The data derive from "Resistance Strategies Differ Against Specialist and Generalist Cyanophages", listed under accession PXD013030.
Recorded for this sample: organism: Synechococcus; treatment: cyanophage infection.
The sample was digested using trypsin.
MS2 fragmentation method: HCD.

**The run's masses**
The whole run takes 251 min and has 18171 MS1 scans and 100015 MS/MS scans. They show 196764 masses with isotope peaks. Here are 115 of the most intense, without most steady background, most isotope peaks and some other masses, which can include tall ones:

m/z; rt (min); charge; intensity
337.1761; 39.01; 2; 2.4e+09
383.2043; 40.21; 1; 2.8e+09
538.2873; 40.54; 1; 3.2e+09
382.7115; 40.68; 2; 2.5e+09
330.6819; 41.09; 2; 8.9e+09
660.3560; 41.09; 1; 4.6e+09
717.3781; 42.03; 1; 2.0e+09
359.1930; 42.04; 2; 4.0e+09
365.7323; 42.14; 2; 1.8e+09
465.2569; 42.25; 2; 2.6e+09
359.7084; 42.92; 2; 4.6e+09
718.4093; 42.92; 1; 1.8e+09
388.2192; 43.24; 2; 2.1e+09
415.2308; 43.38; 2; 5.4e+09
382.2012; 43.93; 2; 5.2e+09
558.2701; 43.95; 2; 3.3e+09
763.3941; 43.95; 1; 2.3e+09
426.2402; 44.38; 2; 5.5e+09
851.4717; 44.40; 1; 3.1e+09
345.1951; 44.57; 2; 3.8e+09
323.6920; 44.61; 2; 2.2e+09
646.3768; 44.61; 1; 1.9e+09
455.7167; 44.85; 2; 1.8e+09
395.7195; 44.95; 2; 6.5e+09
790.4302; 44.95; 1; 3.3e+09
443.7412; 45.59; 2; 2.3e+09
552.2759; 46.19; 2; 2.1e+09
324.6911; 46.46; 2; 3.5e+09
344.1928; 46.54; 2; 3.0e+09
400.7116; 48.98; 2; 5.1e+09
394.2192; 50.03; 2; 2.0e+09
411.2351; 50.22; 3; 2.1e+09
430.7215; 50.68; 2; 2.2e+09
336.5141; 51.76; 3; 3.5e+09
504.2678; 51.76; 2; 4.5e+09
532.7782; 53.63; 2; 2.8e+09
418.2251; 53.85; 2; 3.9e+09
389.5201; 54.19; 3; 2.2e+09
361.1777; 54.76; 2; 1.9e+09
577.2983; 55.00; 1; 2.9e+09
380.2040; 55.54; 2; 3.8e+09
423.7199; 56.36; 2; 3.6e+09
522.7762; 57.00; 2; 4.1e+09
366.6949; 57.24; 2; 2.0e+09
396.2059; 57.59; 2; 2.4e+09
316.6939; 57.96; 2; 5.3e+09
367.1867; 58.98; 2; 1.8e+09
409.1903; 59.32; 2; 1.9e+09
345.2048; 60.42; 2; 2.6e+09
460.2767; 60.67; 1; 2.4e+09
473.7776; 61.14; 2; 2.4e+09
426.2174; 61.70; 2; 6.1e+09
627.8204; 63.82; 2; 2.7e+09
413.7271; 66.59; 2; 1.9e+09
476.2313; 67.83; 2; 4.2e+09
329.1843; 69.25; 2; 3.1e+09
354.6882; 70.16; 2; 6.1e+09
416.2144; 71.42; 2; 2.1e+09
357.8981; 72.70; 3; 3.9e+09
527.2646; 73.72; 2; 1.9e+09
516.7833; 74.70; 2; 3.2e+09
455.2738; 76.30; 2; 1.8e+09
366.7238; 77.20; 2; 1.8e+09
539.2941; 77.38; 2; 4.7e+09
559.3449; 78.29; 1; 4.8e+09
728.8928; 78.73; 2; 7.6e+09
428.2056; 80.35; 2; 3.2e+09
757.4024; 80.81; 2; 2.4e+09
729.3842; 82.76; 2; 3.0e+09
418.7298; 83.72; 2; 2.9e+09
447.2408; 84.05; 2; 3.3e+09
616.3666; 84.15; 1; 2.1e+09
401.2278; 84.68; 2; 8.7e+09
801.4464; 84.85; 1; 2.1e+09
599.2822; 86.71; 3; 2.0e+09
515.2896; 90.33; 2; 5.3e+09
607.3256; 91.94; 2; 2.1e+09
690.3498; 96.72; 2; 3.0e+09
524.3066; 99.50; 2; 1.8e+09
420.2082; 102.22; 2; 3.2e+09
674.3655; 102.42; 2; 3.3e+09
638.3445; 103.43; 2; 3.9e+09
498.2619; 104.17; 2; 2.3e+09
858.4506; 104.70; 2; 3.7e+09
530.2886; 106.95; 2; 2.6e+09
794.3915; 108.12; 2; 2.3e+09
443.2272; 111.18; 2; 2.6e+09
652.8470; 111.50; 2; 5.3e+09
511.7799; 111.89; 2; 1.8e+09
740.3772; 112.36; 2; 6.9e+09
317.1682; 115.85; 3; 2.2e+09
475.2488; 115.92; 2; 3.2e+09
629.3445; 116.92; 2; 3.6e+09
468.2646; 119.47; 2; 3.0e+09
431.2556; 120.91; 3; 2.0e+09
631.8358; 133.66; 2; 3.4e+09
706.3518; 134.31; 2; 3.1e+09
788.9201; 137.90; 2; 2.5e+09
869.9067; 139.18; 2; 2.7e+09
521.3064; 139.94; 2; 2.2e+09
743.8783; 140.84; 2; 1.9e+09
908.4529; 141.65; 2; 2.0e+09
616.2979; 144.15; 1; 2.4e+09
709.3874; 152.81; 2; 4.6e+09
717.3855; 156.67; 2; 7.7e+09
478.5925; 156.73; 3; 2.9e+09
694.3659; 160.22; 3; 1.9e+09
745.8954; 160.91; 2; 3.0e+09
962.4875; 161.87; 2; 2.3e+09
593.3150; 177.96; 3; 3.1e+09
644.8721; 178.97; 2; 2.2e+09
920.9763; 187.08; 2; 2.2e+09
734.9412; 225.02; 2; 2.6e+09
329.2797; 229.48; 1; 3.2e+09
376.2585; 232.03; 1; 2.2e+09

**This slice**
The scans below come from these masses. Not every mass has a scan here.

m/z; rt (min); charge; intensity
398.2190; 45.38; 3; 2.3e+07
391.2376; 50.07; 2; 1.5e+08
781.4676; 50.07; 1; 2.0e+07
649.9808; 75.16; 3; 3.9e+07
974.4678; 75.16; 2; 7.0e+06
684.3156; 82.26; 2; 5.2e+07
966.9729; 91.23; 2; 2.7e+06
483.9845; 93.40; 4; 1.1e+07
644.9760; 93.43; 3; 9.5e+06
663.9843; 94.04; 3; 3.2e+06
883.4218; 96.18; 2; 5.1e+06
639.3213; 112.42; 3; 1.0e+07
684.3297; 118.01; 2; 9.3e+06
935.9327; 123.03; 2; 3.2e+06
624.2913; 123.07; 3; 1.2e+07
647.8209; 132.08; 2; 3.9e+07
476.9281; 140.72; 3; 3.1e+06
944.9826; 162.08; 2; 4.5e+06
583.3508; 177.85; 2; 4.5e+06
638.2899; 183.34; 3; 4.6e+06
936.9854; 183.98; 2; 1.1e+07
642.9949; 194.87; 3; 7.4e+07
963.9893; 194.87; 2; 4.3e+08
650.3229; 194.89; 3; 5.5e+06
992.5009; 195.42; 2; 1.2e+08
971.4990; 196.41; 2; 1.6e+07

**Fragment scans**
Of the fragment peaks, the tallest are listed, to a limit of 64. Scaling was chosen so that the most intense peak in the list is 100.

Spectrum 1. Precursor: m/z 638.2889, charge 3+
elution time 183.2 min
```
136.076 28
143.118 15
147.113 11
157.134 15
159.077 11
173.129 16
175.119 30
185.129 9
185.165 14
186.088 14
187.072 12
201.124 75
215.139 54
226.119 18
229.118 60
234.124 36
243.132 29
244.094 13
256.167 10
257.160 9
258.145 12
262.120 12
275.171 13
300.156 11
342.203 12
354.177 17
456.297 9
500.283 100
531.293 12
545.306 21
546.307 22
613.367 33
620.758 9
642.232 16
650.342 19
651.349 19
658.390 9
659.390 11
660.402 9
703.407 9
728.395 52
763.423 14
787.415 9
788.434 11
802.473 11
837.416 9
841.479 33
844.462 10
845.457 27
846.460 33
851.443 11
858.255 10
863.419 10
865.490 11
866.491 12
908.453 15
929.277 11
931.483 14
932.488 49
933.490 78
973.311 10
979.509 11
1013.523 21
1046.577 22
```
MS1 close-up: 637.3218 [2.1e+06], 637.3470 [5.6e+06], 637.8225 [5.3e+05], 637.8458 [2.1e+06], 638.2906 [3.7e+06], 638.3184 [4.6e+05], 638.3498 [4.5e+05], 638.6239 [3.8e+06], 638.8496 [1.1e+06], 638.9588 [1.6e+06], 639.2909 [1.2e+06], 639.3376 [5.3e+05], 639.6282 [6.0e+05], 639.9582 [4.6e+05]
Interpreted peaks:
mz,ion
147.11,y1
275.17,y2
500.28,y4
613.37,y5
728.40,y6
841.48,y7
243.13,b2
300.16,b3
973.31,b9
257.16,y2-H2O
258.15,y2-NH3
215.14,a2
342.20,int LDL
354.18,int PQQ
Best match: IEGADFTDAVLDLPQQK and an iron(III) ion in place of three protons (+52.911 Da), position not fixed by the fragments
ID confidence: 90%

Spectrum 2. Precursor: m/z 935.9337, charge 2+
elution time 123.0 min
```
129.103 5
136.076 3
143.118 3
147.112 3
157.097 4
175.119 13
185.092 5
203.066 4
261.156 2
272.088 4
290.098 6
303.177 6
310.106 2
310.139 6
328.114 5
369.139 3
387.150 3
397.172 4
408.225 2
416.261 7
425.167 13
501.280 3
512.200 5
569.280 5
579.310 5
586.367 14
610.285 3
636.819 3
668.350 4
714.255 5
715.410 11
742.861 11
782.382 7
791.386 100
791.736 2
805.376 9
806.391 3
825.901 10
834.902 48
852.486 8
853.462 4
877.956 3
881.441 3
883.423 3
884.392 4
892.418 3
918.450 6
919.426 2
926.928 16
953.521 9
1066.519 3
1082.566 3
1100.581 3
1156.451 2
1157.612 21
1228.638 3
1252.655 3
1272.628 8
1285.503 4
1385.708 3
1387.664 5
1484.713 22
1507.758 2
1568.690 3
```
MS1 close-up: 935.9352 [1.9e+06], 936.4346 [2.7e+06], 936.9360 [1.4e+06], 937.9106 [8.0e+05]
Interpreted peaks:
mz,ion
175.12,y1
303.18,y2
416.26,y3
586.37,y5
715.41,y6
953.52,y8
1100.58,y9
1157.61,y10
579.31,y10++
1272.63,y11
636.82,y11++
1387.66,y12
1484.71,y13
742.86,y13++
791.39,y14++
834.90,y15++
892.42,y16++
203.07,b2
290.10,b3
387.15,b4
714.26,b7
1156.45,b11
1285.50,b12
1568.69,b15
1082.57,y9-H2O
782.38,y14-H2O++
825.90,y15-H2O++
883.42,y16-H2O++
272.09,b3-H2O
369.14,b4-H2O
926.93,precursor-H2O++
157.10,int SP-CO
185.09,int SP
310.14,int PPD
328.11,int PDD
397.17,int DSPP
425.17,int PPDD
Best match: SDSPPDDGFTHEGLLQR
ID confidence: 99%

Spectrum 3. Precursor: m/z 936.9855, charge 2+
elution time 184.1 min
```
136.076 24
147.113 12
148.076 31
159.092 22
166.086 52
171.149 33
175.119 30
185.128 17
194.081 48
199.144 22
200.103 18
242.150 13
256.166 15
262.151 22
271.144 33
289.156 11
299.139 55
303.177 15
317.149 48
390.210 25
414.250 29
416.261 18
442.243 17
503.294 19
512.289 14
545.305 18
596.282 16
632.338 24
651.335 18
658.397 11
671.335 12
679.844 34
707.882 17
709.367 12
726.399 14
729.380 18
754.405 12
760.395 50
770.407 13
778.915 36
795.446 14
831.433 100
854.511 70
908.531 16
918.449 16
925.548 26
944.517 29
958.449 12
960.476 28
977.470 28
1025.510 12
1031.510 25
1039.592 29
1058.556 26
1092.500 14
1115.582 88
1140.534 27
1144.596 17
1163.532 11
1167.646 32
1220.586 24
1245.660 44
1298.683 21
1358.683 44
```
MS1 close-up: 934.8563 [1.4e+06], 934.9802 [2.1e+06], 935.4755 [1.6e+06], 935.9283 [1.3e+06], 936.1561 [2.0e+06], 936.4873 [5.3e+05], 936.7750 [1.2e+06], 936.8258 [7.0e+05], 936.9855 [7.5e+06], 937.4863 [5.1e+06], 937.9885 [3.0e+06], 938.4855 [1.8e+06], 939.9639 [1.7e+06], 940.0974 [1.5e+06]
Interpreted peaks:
mz,ion
175.12,y1
303.18,y2
416.26,y3
545.31,y4
854.51,y7
925.55,y8
1039.59,y9
1167.65,y10
1298.68,y11
185.13,b2
Best match: ALFDQMQNAPVLEIQR
ID confidence: 99%
Probably mixed in: LAGLAEVYVNDAFGAAHR (2+), giving b3 242.15, y7 729.38, y9 958.45, y11 1220.59

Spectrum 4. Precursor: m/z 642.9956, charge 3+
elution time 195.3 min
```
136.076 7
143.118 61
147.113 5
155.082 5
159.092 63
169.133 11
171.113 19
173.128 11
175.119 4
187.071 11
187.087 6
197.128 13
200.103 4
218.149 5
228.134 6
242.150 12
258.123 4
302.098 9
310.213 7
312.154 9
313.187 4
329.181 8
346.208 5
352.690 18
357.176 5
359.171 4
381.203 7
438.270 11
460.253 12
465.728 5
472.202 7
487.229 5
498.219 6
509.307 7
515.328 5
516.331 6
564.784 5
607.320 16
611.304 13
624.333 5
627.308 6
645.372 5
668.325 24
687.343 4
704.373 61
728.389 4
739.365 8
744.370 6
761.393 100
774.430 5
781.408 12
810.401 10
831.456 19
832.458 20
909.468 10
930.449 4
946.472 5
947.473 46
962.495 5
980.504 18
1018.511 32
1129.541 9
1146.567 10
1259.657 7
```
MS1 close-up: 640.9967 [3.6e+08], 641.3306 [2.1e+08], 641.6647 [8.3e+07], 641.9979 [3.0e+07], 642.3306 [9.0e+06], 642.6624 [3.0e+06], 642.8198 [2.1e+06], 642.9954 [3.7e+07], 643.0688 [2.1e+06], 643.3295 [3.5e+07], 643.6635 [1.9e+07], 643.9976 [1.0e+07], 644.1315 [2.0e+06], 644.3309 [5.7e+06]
Interpreted peaks:
mz,ion
147.11,y1
218.15,y2
346.21,y3
460.25,y4
607.32,y5
704.37,y6
352.69,y6++
761.39,y7
381.20,y7++
947.47,y8
1018.51,y9
1146.57,y10
1259.66,y11
728.39,y13++
171.11,b2
228.13,b3
357.18,b4
472.20,b5
668.33,b7
781.41,b8
909.47,b9
980.50,b10
329.18,y3-NH3
687.34,y6-NH3
744.37,y7-NH3
930.45,y8-NH3
465.73,y8-NH3++
1129.54,y10-NH3
962.50,b10-H2O
143.12,a2
155.08,int GP
169.13,int PV-CO
187.07,int GE
197.13,int PV
200.10,int QA
242.15,int LQ
258.12,int AW
302.10,int GED
310.21,int PVL
312.15,int DPV
313.19,int LQA
359.17,int PFN
438.27,int PVLQ
487.23,int PFNQ
509.31,int PVLQA
159.09,imm W
Best match: GIGEDPVLQAWGPFNQAK
ID confidence: 99%

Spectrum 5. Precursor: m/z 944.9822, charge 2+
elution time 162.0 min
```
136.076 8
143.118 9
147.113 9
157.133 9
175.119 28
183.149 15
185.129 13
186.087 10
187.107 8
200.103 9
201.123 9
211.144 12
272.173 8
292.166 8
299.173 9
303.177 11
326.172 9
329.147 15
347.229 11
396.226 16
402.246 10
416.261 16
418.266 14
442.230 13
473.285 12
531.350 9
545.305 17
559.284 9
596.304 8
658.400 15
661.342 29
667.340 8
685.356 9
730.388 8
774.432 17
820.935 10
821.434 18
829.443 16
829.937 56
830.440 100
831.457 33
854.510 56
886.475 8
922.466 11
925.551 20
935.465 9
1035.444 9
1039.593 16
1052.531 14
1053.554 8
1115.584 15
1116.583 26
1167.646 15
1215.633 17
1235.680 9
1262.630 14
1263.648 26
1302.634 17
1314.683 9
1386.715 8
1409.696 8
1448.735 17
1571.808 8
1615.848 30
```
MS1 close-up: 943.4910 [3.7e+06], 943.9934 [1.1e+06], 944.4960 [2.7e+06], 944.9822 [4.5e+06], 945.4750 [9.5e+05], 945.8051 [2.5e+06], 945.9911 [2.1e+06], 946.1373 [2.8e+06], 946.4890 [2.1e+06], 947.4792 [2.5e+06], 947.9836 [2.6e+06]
Against scan 3, this peptide measures about 15.99 Da heavier. The peaks in common include that scan's y1, y2, y3, y4, y7, y8, y9 and y10. Shifted by that mass: scan 3's y11 to 1314.68.
Interpreted peaks:
mz,ion
175.12,y1
303.18,y2
416.26,y3
545.31,y4
854.51,y7
925.55,y8
1039.59,y9
1167.65,y10
1314.68,y11
185.13,b2
1035.44,b9
157.13,a2
Best match: ALFDQM[Oxidation]QNAPVLEIQR
ID confidence: 99%
Probably mixed in: DIPLGQFGTQEQVAGAVR (2+), giving b3 326.17, y4 402.25, y5 473.29, y11 1115.58

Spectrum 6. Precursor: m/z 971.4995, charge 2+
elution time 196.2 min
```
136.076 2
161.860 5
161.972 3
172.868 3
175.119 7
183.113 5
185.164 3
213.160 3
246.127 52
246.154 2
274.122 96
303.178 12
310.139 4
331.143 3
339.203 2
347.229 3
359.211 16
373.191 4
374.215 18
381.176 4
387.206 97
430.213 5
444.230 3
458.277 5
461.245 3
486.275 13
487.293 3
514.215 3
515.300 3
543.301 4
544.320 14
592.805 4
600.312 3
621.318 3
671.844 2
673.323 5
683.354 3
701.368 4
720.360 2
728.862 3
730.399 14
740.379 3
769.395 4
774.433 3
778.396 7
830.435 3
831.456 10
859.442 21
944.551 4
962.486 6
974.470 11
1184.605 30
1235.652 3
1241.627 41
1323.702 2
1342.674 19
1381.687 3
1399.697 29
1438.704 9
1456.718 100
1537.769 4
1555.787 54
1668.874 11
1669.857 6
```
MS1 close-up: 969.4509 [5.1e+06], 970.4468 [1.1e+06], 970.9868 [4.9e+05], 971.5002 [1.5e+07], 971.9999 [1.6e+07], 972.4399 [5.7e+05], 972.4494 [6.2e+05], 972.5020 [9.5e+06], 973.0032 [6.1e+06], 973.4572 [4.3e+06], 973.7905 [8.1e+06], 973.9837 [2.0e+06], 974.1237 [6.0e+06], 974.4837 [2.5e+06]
Interpreted peaks:
mz,ion
175.12,y1
246.15,y2
303.18,y3
374.22,y4
487.29,y5
544.32,y6
730.40,y7
859.44,y8
974.47,y9
1184.61,y11
592.81,y11++
1241.63,y12
621.32,y12++
1342.67,y13
671.84,y13++
1399.70,y14
1456.72,y15
728.86,y15++
1555.79,y16
778.40,y16++
1668.87,y17
274.12,b2
387.21,b3
486.28,b4
543.30,b5
600.31,b6
701.37,b7
1381.69,y14-H2O
1438.70,y15-H2O
1537.77,y16-H2O
769.40,y16-H2O++
683.35,b7-H2O
740.38,b8-H2O
246.13,a2
359.21,a3
458.28,a4
515.30,a5
962.49,precursor-H2O++
185.16,int IV-CO
213.16,int IV
Best match: C[Carbamidomethyl]LIVGGTGPLDEWGIAGAR
ID confidence: 99%

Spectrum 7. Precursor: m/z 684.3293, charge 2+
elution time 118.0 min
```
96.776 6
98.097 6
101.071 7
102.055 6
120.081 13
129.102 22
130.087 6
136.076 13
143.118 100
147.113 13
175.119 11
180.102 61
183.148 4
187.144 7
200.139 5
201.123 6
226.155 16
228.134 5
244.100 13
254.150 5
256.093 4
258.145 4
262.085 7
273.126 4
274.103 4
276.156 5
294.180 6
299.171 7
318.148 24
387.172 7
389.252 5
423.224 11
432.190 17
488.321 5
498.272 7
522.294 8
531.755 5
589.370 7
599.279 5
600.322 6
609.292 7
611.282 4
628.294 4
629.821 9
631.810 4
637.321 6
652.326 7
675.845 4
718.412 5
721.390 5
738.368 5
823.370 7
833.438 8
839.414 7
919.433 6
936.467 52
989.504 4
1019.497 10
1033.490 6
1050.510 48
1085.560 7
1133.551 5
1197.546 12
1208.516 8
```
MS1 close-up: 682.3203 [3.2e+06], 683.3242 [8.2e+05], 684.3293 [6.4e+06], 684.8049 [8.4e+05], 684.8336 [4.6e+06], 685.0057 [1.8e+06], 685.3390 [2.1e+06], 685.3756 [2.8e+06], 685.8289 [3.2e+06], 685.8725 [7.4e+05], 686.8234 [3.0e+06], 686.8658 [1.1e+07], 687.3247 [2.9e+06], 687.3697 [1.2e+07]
Interpreted peaks:
mz,ion
147.11,y1
276.16,y2
423.22,y3
522.29,y4
637.32,y5
738.37,y6
839.41,y7
936.47,y8
1050.51,y9
1197.55,y10
599.28,y10++
318.15,b2
432.19,b3
129.10,y1-H2O
130.09,y1-NH3
258.15,y2-H2O
919.43,y8-NH3
1033.49,y9-NH3
1133.55,y10-CH4SO
254.15,b2-CH4SO
143.12,a1
652.33,precursor-CH4SO++
262.09,int M[Oxidation]N
102.06,imm E
120.08,imm F
Best match: [Carbamidomethyl]-LM[Oxidation]NPTTDVFEK
ID confidence: 85%

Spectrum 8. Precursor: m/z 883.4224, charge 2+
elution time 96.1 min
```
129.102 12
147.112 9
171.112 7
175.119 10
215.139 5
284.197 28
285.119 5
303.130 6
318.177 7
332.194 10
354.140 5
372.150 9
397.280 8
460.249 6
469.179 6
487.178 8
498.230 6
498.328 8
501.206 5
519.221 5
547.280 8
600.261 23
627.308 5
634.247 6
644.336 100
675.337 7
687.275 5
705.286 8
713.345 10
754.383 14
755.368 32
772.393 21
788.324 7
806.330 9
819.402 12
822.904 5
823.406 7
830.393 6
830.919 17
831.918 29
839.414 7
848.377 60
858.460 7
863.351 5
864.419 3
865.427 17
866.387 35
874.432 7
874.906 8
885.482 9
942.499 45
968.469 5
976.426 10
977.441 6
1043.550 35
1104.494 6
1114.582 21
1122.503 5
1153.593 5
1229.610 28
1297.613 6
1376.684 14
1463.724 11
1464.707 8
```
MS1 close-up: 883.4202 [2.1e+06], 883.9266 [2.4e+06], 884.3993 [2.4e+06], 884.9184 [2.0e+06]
Interpreted peaks:
mz,ion
147.11,y1
332.19,y3
460.25,y4
547.28,y5
644.34,y6
772.39,y7
885.48,y8
942.50,y9
1043.55,y10
1114.58,y11
1229.61,y12
1376.68,y13
1463.72,y14
303.13,b4
1122.50,b12
129.10,y1-H2O
627.31,y6-NH3
754.38,y7-H2O
755.37,y7-NH3
285.12,b4-H2O
372.15,b5-H2O
519.22,b6-H2O
634.25,b7-H2O
705.29,b8-H2O
806.33,b9-H2O
863.35,b10-H2O
976.43,b11-H2O
1104.49,b12-H2O
874.91,precursor-NH3++
171.11,int GI
498.23,int PSQNA
Best match: GSGTSFDATGIQPSQNAK
ID confidence: 99%

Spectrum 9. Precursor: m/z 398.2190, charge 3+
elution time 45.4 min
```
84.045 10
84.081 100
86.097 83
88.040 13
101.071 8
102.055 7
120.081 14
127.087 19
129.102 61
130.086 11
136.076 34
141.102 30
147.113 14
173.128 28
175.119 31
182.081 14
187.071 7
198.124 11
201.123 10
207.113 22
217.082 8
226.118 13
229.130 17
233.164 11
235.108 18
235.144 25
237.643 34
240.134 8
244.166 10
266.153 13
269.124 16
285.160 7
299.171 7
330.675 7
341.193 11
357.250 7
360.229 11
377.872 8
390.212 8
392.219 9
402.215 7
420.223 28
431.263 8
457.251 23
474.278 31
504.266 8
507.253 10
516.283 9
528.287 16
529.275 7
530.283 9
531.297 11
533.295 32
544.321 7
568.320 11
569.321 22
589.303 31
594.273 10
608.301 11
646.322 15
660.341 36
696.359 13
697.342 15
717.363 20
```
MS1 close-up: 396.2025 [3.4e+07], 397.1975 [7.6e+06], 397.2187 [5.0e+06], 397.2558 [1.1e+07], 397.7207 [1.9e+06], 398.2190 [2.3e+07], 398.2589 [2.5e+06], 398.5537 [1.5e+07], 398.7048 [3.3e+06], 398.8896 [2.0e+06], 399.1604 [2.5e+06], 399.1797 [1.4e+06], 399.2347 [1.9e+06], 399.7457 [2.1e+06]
Interpreted peaks:
mz,ion
175.12,y1
533.30,y5
531.30,b4
266.15,b4++
660.34,b5
330.68,b5++
717.36,b6
516.28,y5-NH3
233.16,a2
392.22,precursor-H2O+++
84.05,imm E-H2O
86.10,imm L/I
102.06,imm E
120.08,imm F
Best match: IFRNEGISTR
ID confidence: 90%

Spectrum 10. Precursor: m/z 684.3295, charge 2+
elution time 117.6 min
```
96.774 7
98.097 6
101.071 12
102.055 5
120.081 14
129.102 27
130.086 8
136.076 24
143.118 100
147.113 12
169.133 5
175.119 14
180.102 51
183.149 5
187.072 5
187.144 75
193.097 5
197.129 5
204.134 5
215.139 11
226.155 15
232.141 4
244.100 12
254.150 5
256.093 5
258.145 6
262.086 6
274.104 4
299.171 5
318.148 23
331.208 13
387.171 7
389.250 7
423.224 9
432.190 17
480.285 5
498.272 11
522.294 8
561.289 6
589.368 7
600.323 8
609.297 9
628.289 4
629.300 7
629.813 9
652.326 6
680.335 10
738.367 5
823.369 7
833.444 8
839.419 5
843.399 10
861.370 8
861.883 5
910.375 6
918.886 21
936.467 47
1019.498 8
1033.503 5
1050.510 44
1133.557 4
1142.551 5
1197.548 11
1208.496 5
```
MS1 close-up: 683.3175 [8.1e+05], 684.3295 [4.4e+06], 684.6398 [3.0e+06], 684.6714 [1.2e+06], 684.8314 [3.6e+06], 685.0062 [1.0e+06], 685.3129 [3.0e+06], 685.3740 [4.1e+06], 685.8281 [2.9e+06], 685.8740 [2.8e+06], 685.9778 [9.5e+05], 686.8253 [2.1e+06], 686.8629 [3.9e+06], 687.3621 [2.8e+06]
The same precursor as scan 7 and at about the same time. The peaks in common include scan 7's y1, y3, y4, y6, y7, y8, y9 and y10.
Interpreted peaks:
mz,ion
147.11,y1
423.22,y3
522.29,y4
738.37,y6
839.42,y7
936.47,y8
1050.51,y9
1197.55,y10
318.15,b2
432.19,b3
129.10,y1-H2O
130.09,y1-NH3
258.15,y2-H2O
254.15,b2-CH4SO
143.12,a1
652.33,precursor-CH4SO++
102.06,imm E
120.08,imm F
Best match: [Carbamidomethyl]-LM[Oxidation]NPTTDVFEK
ID confidence: 85%

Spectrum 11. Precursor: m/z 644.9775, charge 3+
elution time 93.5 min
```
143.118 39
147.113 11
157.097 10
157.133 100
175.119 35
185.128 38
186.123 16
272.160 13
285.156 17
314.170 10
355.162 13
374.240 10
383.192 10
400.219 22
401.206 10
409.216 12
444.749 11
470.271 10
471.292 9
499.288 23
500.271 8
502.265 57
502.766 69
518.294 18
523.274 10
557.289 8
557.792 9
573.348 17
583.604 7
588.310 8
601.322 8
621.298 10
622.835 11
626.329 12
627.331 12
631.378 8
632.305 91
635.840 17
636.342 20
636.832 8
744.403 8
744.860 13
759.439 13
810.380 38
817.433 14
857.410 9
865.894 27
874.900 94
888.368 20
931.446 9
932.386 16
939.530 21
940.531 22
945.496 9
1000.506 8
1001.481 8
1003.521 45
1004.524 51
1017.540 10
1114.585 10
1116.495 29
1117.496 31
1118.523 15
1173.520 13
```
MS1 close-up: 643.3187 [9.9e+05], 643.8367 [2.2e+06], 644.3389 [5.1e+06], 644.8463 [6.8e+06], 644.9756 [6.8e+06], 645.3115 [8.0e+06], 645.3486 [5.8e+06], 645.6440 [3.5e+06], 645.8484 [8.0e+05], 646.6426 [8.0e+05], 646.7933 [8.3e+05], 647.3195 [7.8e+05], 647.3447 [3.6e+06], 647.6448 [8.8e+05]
Interpreted peaks:
mz,ion
147.11,y1
632.31,y5
817.43,y7
409.22,y7++
523.27,y9++
744.86,y13++
810.38,y14++
874.90,y15++
583.60,y15+++
931.45,y16++
621.30,y16+++
185.13,b2
314.17,b3
1001.48,b9
1116.50,b10
1173.52,b11
865.89,y15-H2O++
157.13,a2
355.16,int PEQ
1117.50,b10 M+1
Best match: AIEMGRDDLDGKPEQMK
ID confidence: 99%

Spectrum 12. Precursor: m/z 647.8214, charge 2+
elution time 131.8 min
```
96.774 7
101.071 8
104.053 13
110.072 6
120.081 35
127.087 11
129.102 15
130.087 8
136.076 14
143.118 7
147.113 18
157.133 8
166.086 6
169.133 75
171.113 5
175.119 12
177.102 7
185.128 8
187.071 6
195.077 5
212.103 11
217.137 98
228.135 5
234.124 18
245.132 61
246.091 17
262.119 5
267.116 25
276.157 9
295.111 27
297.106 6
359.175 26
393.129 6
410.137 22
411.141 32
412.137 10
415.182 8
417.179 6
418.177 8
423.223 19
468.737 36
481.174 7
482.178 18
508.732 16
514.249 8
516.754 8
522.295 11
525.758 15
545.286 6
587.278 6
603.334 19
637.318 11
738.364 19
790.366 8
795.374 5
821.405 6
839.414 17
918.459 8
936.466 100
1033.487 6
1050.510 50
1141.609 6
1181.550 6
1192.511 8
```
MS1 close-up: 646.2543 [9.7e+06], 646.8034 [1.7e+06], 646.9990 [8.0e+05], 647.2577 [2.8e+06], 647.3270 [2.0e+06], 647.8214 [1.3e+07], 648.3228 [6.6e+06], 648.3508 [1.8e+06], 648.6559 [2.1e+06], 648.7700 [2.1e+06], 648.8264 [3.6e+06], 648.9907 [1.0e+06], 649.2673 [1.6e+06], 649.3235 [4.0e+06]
Against scan 7, the neutral mass is about 73.02 Da lighter. The peaks in common include that scan's y2, y3, y4, y5, y6, y7, y8 and y9. Moved by the same mass: that scan's b2 to 245.13, b3 to 359.18.
Interpreted peaks:
mz,ion
147.11,y1
276.16,y2
423.22,y3
522.30,y4
637.32,y5
738.36,y6
839.41,y7
936.47,y8
468.74,y8++
1050.51,y9
525.76,y9++
1181.55,y10
245.13,b2
359.18,b3
129.10,y1-H2O
130.09,y1-NH3
821.41,y7-H2O
918.46,y8-H2O
1033.49,y9-NH3
516.75,y9-H2O++
217.14,a2
212.10,int NP
246.09,int MN
415.18,int PTTD
514.25,int PTTDV
104.05,imm M
120.08,imm F
Best match: LMNPTTDVFEK
ID confidence: 99%

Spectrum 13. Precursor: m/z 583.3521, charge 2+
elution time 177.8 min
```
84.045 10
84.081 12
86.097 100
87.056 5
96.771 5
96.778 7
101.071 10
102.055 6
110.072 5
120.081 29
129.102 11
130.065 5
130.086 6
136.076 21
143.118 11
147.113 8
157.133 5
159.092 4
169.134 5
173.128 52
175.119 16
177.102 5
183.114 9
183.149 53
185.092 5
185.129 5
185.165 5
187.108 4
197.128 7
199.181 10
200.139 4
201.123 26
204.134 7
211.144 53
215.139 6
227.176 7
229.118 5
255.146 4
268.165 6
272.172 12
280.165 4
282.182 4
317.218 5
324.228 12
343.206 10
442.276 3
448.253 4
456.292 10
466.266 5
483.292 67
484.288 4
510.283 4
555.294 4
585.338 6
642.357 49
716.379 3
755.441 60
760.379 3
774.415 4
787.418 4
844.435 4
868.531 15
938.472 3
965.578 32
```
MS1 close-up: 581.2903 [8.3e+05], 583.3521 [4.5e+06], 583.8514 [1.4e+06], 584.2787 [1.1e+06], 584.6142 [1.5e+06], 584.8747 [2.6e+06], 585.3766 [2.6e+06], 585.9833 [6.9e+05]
Interpreted peaks:
mz,ion
175.12,y1
272.17,y2
343.21,y3
456.29,y4
585.34,y5
642.36,y6
755.44,y7
868.53,y8
965.58,y9
483.29,y9++
201.12,b2
255.15,y2-NH3
183.11,b2-H2O
280.17,b3-H2O
173.13,a2
157.13,int IA-CO
183.15,int IP-CO
185.13,int IA
199.18,int LL-CO
211.14,int IP
227.18,int LL
282.18,int IAP
324.23,int IPL
84.05,imm E-H2O
86.10,imm L/I
102.06,imm E
Best match: SIPLLGEIAPR
ID confidence: 99%

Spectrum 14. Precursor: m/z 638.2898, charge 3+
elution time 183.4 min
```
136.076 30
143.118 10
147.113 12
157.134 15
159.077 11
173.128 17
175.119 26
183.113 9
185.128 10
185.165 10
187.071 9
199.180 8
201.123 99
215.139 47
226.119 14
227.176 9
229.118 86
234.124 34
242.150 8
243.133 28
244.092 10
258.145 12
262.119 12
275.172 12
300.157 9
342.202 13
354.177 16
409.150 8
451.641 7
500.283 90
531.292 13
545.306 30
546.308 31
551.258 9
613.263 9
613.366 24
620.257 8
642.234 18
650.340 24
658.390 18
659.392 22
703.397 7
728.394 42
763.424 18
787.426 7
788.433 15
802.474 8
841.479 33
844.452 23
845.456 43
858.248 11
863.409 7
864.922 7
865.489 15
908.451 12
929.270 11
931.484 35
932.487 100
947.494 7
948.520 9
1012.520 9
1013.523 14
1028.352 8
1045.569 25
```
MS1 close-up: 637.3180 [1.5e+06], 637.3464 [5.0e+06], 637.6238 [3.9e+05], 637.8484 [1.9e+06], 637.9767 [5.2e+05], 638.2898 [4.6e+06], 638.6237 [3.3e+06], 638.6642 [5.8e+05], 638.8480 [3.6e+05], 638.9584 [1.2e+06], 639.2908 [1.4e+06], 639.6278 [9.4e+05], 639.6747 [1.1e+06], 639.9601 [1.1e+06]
The same precursor as scan 1 and at about the same time. Shared peaks include scan 1's b2, b3, y1, y2, y4, y5, y6 and y7.
Interpreted peaks:
mz,ion
147.11,y1
275.17,y2
500.28,y4
613.37,y5
728.39,y6
841.48,y7
243.13,b2
300.16,b3
258.15,y2-NH3
215.14,a2
342.20,int LDL
354.18,int PQQ
Best match: IEGADFTDAVLDLPQQK with an iron(III) ion in place of three protons (+52.911 Da) (unlocalised)
ID confidence: 90%

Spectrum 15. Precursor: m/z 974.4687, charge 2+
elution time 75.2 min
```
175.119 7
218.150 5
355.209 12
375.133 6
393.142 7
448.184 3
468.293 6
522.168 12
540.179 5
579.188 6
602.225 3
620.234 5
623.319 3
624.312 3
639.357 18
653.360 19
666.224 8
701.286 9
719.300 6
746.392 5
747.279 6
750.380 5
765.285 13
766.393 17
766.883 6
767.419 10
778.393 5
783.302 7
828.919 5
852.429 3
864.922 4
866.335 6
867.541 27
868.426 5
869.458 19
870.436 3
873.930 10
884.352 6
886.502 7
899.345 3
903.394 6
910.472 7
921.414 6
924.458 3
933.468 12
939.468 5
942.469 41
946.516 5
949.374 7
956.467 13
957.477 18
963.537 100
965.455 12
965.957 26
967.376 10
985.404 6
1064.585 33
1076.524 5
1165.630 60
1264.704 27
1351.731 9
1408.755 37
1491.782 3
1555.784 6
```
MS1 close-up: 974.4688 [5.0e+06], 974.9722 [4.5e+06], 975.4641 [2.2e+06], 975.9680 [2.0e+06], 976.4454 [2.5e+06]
Interpreted peaks:
mz,ion
218.15,y2
355.21,y3
468.29,y4
639.36,y6
767.42,y7
963.54,y9
1064.59,y10
1165.63,y11
1264.70,y12
1351.73,y13
1408.76,y14
1555.78,y15
778.39,y15++
828.92,y16++
393.14,b4
540.18,b5
783.30,b8
884.35,b9
985.40,b10
750.38,y7-NH3
946.52,y9-NH3
1491.78,y15-CH4SO
375.13,b4-H2O
522.17,b5-H2O
579.19,b6-H2O
620.23,b7-CH4SO
666.22,b7-H2O
719.30,b8-CH4SO
765.29,b8-H2O
866.34,b9-H2O
967.38,b10-H2O
942.47,precursor-CH4SO++
965.46,precursor-H2O++
965.96,precursor-NH3++
Best match: GSM[Oxidation]TM[Oxidation]GSVTTPVQGNLHAK
ID confidence: 99%

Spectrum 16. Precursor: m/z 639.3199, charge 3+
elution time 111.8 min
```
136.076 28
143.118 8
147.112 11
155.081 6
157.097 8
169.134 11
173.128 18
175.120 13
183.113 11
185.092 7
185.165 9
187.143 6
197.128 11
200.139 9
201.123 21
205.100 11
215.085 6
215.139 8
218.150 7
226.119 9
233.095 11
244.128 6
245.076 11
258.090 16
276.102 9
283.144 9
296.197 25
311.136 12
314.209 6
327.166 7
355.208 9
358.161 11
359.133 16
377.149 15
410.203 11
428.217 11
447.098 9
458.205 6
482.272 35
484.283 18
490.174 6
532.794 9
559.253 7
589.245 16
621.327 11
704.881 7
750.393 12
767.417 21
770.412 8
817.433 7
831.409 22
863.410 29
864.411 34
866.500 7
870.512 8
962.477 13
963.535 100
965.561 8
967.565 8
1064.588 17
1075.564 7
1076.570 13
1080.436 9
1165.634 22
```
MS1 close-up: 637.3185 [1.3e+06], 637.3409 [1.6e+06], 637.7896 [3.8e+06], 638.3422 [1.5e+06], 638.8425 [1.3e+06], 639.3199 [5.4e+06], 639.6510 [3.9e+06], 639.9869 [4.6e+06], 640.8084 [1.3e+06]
Relative to scan 15, this peptide measures about 31.98 Da lighter. Shared peaks include that scan's y2, y3, y7, y9, y10 and y11.
Interpreted peaks:
mz,ion
147.11,y1
218.15,y2
355.21,y3
767.42,y7
963.54,y9
482.27,y9++
1064.59,y10
532.79,y10++
1165.63,y11
704.88,y14++
276.10,b3
377.15,b4
200.14,y2-H2O
201.12,y2-NH3
750.39,y7-NH3
258.09,b3-H2O
490.17,b5-H2O
169.13,int PV-CO
197.13,int PV
205.10,int MT-CO
215.09,int MT-H2O
226.12,int GSV-H2O
233.10,int MT
244.13,int GSV
Best match: GSMTMGSVTTPVQGNLHAK
ID confidence: 99%

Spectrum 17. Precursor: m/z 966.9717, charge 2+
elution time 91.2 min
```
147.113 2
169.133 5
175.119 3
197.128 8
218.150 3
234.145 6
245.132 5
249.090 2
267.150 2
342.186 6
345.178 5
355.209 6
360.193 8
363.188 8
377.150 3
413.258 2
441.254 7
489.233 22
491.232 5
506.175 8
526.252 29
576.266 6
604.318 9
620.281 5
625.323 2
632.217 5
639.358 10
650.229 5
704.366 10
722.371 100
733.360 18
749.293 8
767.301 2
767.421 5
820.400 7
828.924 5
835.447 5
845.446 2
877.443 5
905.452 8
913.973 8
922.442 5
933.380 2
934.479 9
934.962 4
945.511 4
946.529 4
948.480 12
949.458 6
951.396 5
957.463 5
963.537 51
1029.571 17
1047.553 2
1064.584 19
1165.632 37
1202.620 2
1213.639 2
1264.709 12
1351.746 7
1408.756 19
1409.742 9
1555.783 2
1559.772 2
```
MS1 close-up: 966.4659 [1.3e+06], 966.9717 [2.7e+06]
Interpreted peaks:
mz,ion
147.11,y1
218.15,y2
355.21,y3
639.36,y6
767.42,y7
963.54,y9
1064.58,y10
1165.63,y11
1264.71,y12
1351.75,y13
1408.76,y14
1555.78,y15
828.92,y16++
377.15,b4
767.30,b8
1047.55,y10-NH3
506.18,b5-H2O
650.23,b7-H2O
749.29,b8-H2O
951.40,b10-H2O
957.46,precursor-H2O++
345.18,int GSVT
Best match: GSMTM[Oxidation]GSVTTPVQGNLHAK isolated at M+1
ID confidence: 99%

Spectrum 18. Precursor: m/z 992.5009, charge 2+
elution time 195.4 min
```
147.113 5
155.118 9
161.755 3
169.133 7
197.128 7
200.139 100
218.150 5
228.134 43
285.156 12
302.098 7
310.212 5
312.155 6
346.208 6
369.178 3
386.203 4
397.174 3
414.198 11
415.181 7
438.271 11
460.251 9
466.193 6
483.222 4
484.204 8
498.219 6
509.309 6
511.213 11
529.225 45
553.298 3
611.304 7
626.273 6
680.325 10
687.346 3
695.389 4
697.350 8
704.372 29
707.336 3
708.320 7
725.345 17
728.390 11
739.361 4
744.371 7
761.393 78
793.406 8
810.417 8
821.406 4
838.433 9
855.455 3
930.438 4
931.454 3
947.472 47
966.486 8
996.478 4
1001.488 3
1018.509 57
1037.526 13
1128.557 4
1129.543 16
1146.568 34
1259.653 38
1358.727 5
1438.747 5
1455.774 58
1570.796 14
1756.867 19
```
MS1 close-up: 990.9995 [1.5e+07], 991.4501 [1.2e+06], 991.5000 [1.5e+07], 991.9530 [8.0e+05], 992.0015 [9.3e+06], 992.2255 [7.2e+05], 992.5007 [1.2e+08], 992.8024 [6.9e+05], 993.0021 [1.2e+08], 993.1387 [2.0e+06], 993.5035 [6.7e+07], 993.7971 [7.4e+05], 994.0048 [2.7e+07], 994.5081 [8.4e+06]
Compared with scan 4, this peptide measures about 57.02 Da heavier. Recurring here: that scan's y4, y6, y7, y8, y9, y10, y11 and y13++. Shifted by that mass: that scan's b2 to 228.13, b3 to 285.16, b4 to 414.20, b5 to 529.23, b7 to 725.35.
Interpreted peaks:
mz,ion
147.11,y1
218.15,y2
346.21,y3
460.25,y4
704.37,y6
761.39,y7
947.47,y8
1018.51,y9
1146.57,y10
1259.65,y11
1358.73,y12
1455.77,y13
728.39,y13++
1570.80,y14
1756.87,y16
228.13,b2
285.16,b3
414.20,b4
529.23,b5
626.27,b6
725.35,b7
838.43,b8
966.49,b9
1037.53,b10
687.35,y6-NH3
744.37,y7-NH3
930.44,y8-NH3
1001.49,y9-NH3
1129.54,y10-NH3
1438.75,y13-NH3
511.21,b5-H2O
707.34,b7-H2O
200.14,a2
386.20,a4
697.35,a7
169.13,int PV-CO
197.13,int PV
302.10,int GED
310.21,int PVL
312.16,int DPV
415.18,int IGED
438.27,int PVLQ
509.31,int PVLQA
695.39,int PVLQAW
Best match: [Carbamidomethyl]-GIGEDPVLQAWGPFNQAK
ID confidence: 50%

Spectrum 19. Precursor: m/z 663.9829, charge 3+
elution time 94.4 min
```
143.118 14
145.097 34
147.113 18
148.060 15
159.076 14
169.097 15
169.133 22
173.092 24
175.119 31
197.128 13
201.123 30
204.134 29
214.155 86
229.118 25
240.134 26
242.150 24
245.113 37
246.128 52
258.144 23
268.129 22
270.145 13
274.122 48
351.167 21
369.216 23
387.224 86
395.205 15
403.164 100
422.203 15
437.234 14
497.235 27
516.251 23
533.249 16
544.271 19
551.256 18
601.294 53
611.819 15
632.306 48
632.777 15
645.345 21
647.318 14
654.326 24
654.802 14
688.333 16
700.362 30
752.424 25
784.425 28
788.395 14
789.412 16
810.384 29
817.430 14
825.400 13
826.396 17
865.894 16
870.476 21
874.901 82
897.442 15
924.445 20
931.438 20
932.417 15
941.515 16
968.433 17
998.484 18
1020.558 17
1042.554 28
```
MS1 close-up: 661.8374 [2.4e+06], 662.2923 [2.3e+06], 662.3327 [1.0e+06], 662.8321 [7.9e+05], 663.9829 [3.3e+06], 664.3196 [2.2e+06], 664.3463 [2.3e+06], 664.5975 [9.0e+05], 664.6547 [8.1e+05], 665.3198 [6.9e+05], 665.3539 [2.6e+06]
Interpreted peaks:
mz,ion
147.11,y1
268.13,y4++
632.31,y5
817.43,y7
810.38,y14++
874.90,y15++
931.44,y16++
242.15,b2
865.89,y15-H2O++
214.16,a2
Best match: [Carbamidomethyl]-AIEMGRDDLDGKPEQMK
ID confidence: 35%

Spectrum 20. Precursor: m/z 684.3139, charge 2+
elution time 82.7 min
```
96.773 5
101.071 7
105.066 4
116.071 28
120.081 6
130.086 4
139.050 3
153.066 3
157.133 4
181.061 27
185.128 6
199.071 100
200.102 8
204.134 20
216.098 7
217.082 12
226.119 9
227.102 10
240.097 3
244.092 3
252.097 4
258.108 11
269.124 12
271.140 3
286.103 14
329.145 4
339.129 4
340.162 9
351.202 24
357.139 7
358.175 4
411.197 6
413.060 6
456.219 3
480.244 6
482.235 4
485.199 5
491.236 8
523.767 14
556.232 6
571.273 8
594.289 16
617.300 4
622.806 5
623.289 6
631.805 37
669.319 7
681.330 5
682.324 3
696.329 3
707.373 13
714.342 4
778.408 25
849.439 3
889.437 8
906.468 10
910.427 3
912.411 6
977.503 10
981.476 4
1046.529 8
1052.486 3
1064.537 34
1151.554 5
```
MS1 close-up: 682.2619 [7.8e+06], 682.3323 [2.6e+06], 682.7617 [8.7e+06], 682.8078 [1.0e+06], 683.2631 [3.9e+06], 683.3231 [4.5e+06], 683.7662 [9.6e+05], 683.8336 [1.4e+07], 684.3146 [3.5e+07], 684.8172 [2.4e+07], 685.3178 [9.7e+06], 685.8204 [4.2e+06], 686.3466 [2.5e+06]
Interpreted peaks: -
Best match: unidentified

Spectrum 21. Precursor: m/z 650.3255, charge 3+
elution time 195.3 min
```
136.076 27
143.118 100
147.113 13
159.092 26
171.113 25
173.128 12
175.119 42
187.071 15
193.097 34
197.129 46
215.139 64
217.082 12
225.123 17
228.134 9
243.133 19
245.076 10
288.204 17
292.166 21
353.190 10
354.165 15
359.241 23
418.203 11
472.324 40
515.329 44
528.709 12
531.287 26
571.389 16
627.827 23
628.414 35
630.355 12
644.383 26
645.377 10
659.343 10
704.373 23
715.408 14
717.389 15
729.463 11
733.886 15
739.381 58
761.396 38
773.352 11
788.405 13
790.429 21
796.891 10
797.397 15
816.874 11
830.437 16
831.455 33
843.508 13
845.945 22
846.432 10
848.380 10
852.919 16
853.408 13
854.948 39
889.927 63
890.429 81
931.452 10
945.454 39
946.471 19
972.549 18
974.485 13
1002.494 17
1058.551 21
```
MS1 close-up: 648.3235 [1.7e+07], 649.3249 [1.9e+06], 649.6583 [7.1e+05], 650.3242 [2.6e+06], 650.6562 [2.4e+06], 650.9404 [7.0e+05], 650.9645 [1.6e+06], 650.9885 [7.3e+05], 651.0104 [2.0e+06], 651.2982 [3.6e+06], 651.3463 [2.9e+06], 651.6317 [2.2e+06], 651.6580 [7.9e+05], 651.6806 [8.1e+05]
Compared with scan 4, the neutral mass is about 21.99 Da heavier. Recurring here: that scan's b2, b3, y1, y6 and y7. Moved by the same mass: that scan's b9 to 931.45, b10 to 1002.49.
Interpreted peaks:
mz,ion
147.11,y1
704.37,y6
761.40,y7
796.89,y14++
889.93,y16++
946.47,y17++
171.11,b2
228.13,b3
931.45,b9
1002.49,b10
143.12,a2
974.49,a10
159.09,imm W
797.40,y14++ M+1
890.43,y16++ M+1
Best match: GIGEDPVLQAWGPFNQAK with a sodium ion in place of a proton (+21.982 Da) (unlocalised)
ID confidence: 90%

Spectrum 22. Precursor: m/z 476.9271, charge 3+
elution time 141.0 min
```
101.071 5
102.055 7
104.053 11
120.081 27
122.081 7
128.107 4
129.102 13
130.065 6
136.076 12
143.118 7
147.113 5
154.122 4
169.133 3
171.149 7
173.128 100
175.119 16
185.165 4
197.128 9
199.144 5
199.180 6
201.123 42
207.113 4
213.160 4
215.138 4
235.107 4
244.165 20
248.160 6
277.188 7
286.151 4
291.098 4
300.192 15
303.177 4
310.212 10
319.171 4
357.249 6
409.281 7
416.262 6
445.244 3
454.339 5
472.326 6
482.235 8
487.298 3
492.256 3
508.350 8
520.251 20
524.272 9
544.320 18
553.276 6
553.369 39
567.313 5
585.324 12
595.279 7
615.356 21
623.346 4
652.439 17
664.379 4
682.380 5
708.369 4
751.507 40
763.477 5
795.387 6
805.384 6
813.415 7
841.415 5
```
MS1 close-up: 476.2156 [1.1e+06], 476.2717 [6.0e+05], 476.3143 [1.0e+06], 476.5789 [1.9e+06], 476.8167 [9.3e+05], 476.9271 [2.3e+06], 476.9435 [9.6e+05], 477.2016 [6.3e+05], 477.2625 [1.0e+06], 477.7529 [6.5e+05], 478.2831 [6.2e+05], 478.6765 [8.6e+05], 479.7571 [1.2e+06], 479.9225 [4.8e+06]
Interpreted peaks:
mz,ion
175.12,y1
303.18,y2
416.26,y3
487.30,y4
544.32,y5
615.36,y6
585.32,b5
682.38,b6
813.42,b7
286.15,y2-NH3
567.31,b5-H2O
101.07,imm Q
104.05,imm M
Best match: KDLLDPMAGALQR isolated at M+1
ID confidence: 99%

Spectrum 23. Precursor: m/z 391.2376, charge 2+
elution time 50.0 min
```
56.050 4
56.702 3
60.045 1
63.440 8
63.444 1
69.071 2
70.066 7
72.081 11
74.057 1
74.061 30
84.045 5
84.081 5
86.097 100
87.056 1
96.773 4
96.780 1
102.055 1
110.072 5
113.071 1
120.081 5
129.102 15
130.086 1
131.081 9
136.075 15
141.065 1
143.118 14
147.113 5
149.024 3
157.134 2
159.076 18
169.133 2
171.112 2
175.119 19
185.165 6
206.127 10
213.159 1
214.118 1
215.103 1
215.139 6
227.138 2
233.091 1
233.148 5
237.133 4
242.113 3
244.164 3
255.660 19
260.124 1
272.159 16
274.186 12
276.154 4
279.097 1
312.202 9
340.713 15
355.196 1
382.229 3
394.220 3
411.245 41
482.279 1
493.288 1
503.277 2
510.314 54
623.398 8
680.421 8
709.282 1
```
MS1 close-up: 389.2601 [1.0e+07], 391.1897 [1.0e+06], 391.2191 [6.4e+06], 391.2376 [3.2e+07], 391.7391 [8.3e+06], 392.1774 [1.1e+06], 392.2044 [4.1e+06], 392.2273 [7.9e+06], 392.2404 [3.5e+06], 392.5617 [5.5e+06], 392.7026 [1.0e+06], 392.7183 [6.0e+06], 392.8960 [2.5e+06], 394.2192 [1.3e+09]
Interpreted peaks:
mz,ion
175.12,y1
274.19,y2
411.25,y3
510.31,y4
255.66,y4++
623.40,y5
312.20,y5++
680.42,y6
340.71,y6++
159.08,b2
272.16,b3
394.22,y3-NH3
493.29,y4-NH3
141.07,b2-H2O
74.06,a1
131.08,a2
244.16,a3
382.23,precursor-H2O++
143.12,int GI-CO
171.11,int GI
185.17,int IV-CO
213.16,int IV
237.13,int VH
72.08,imm V
86.10,imm L/I
110.07,imm H
Best match: TGIVHVR
ID confidence: 99%

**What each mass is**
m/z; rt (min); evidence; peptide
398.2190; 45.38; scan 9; IFRNEGISTR
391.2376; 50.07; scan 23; TGIVHVR
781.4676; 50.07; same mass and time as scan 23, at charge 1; TGIVHVR
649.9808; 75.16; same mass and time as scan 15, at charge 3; GSM[Oxidation]TM[Oxidation]GSVTTPVQGNLHAK
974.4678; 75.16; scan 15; GSM[Oxidation]TM[Oxidation]GSVTTPVQGNLHAK
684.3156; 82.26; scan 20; unlabelled
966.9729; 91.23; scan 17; GSMTM[Oxidation]GSVTTPVQGNLHAK isolated at M+1
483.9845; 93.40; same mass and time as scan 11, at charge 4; AIEMGRDDLDGKPEQMK
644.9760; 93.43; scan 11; AIEMGRDDLDGKPEQMK
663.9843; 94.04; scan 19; [Carbamidomethyl]-AIEMGRDDLDGKPEQMK (only a guess)
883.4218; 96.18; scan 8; GSGTSFDATGIQPSQNAK
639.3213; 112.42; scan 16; GSMTMGSVTTPVQGNLHAK
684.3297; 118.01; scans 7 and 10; [Carbamidomethyl]-LM[Oxidation]NPTTDVFEK
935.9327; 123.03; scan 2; SDSPPDDGFTHEGLLQR
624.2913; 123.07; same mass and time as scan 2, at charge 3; SDSPPDDGFTHEGLLQR
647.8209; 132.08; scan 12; LMNPTTDVFEK
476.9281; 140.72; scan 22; KDLLDPMAGALQR isolated at M+1
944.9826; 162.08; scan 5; ALFDQM[Oxidation]QNAPVLEIQR
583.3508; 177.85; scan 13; SIPLLGEIAPR
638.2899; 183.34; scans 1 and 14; IEGADFTDAVLDLPQQK + an iron(III) ion in place of three protons (+52.911 Da) (site open)
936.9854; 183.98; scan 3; ALFDQMQNAPVLEIQR
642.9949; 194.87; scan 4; GIGEDPVLQAWGPFNQAK
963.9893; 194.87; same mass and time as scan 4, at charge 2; GIGEDPVLQAWGPFNQAK
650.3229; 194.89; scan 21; GIGEDPVLQAWGPFNQAK with a sodium ion in place of a proton (+21.982 Da) (unlocalised)
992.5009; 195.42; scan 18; [Carbamidomethyl]-GIGEDPVLQAWGPFNQAK (uncertain)
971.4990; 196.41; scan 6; C[Carbamidomethyl]LIVGGTGPLDEWGIAGAR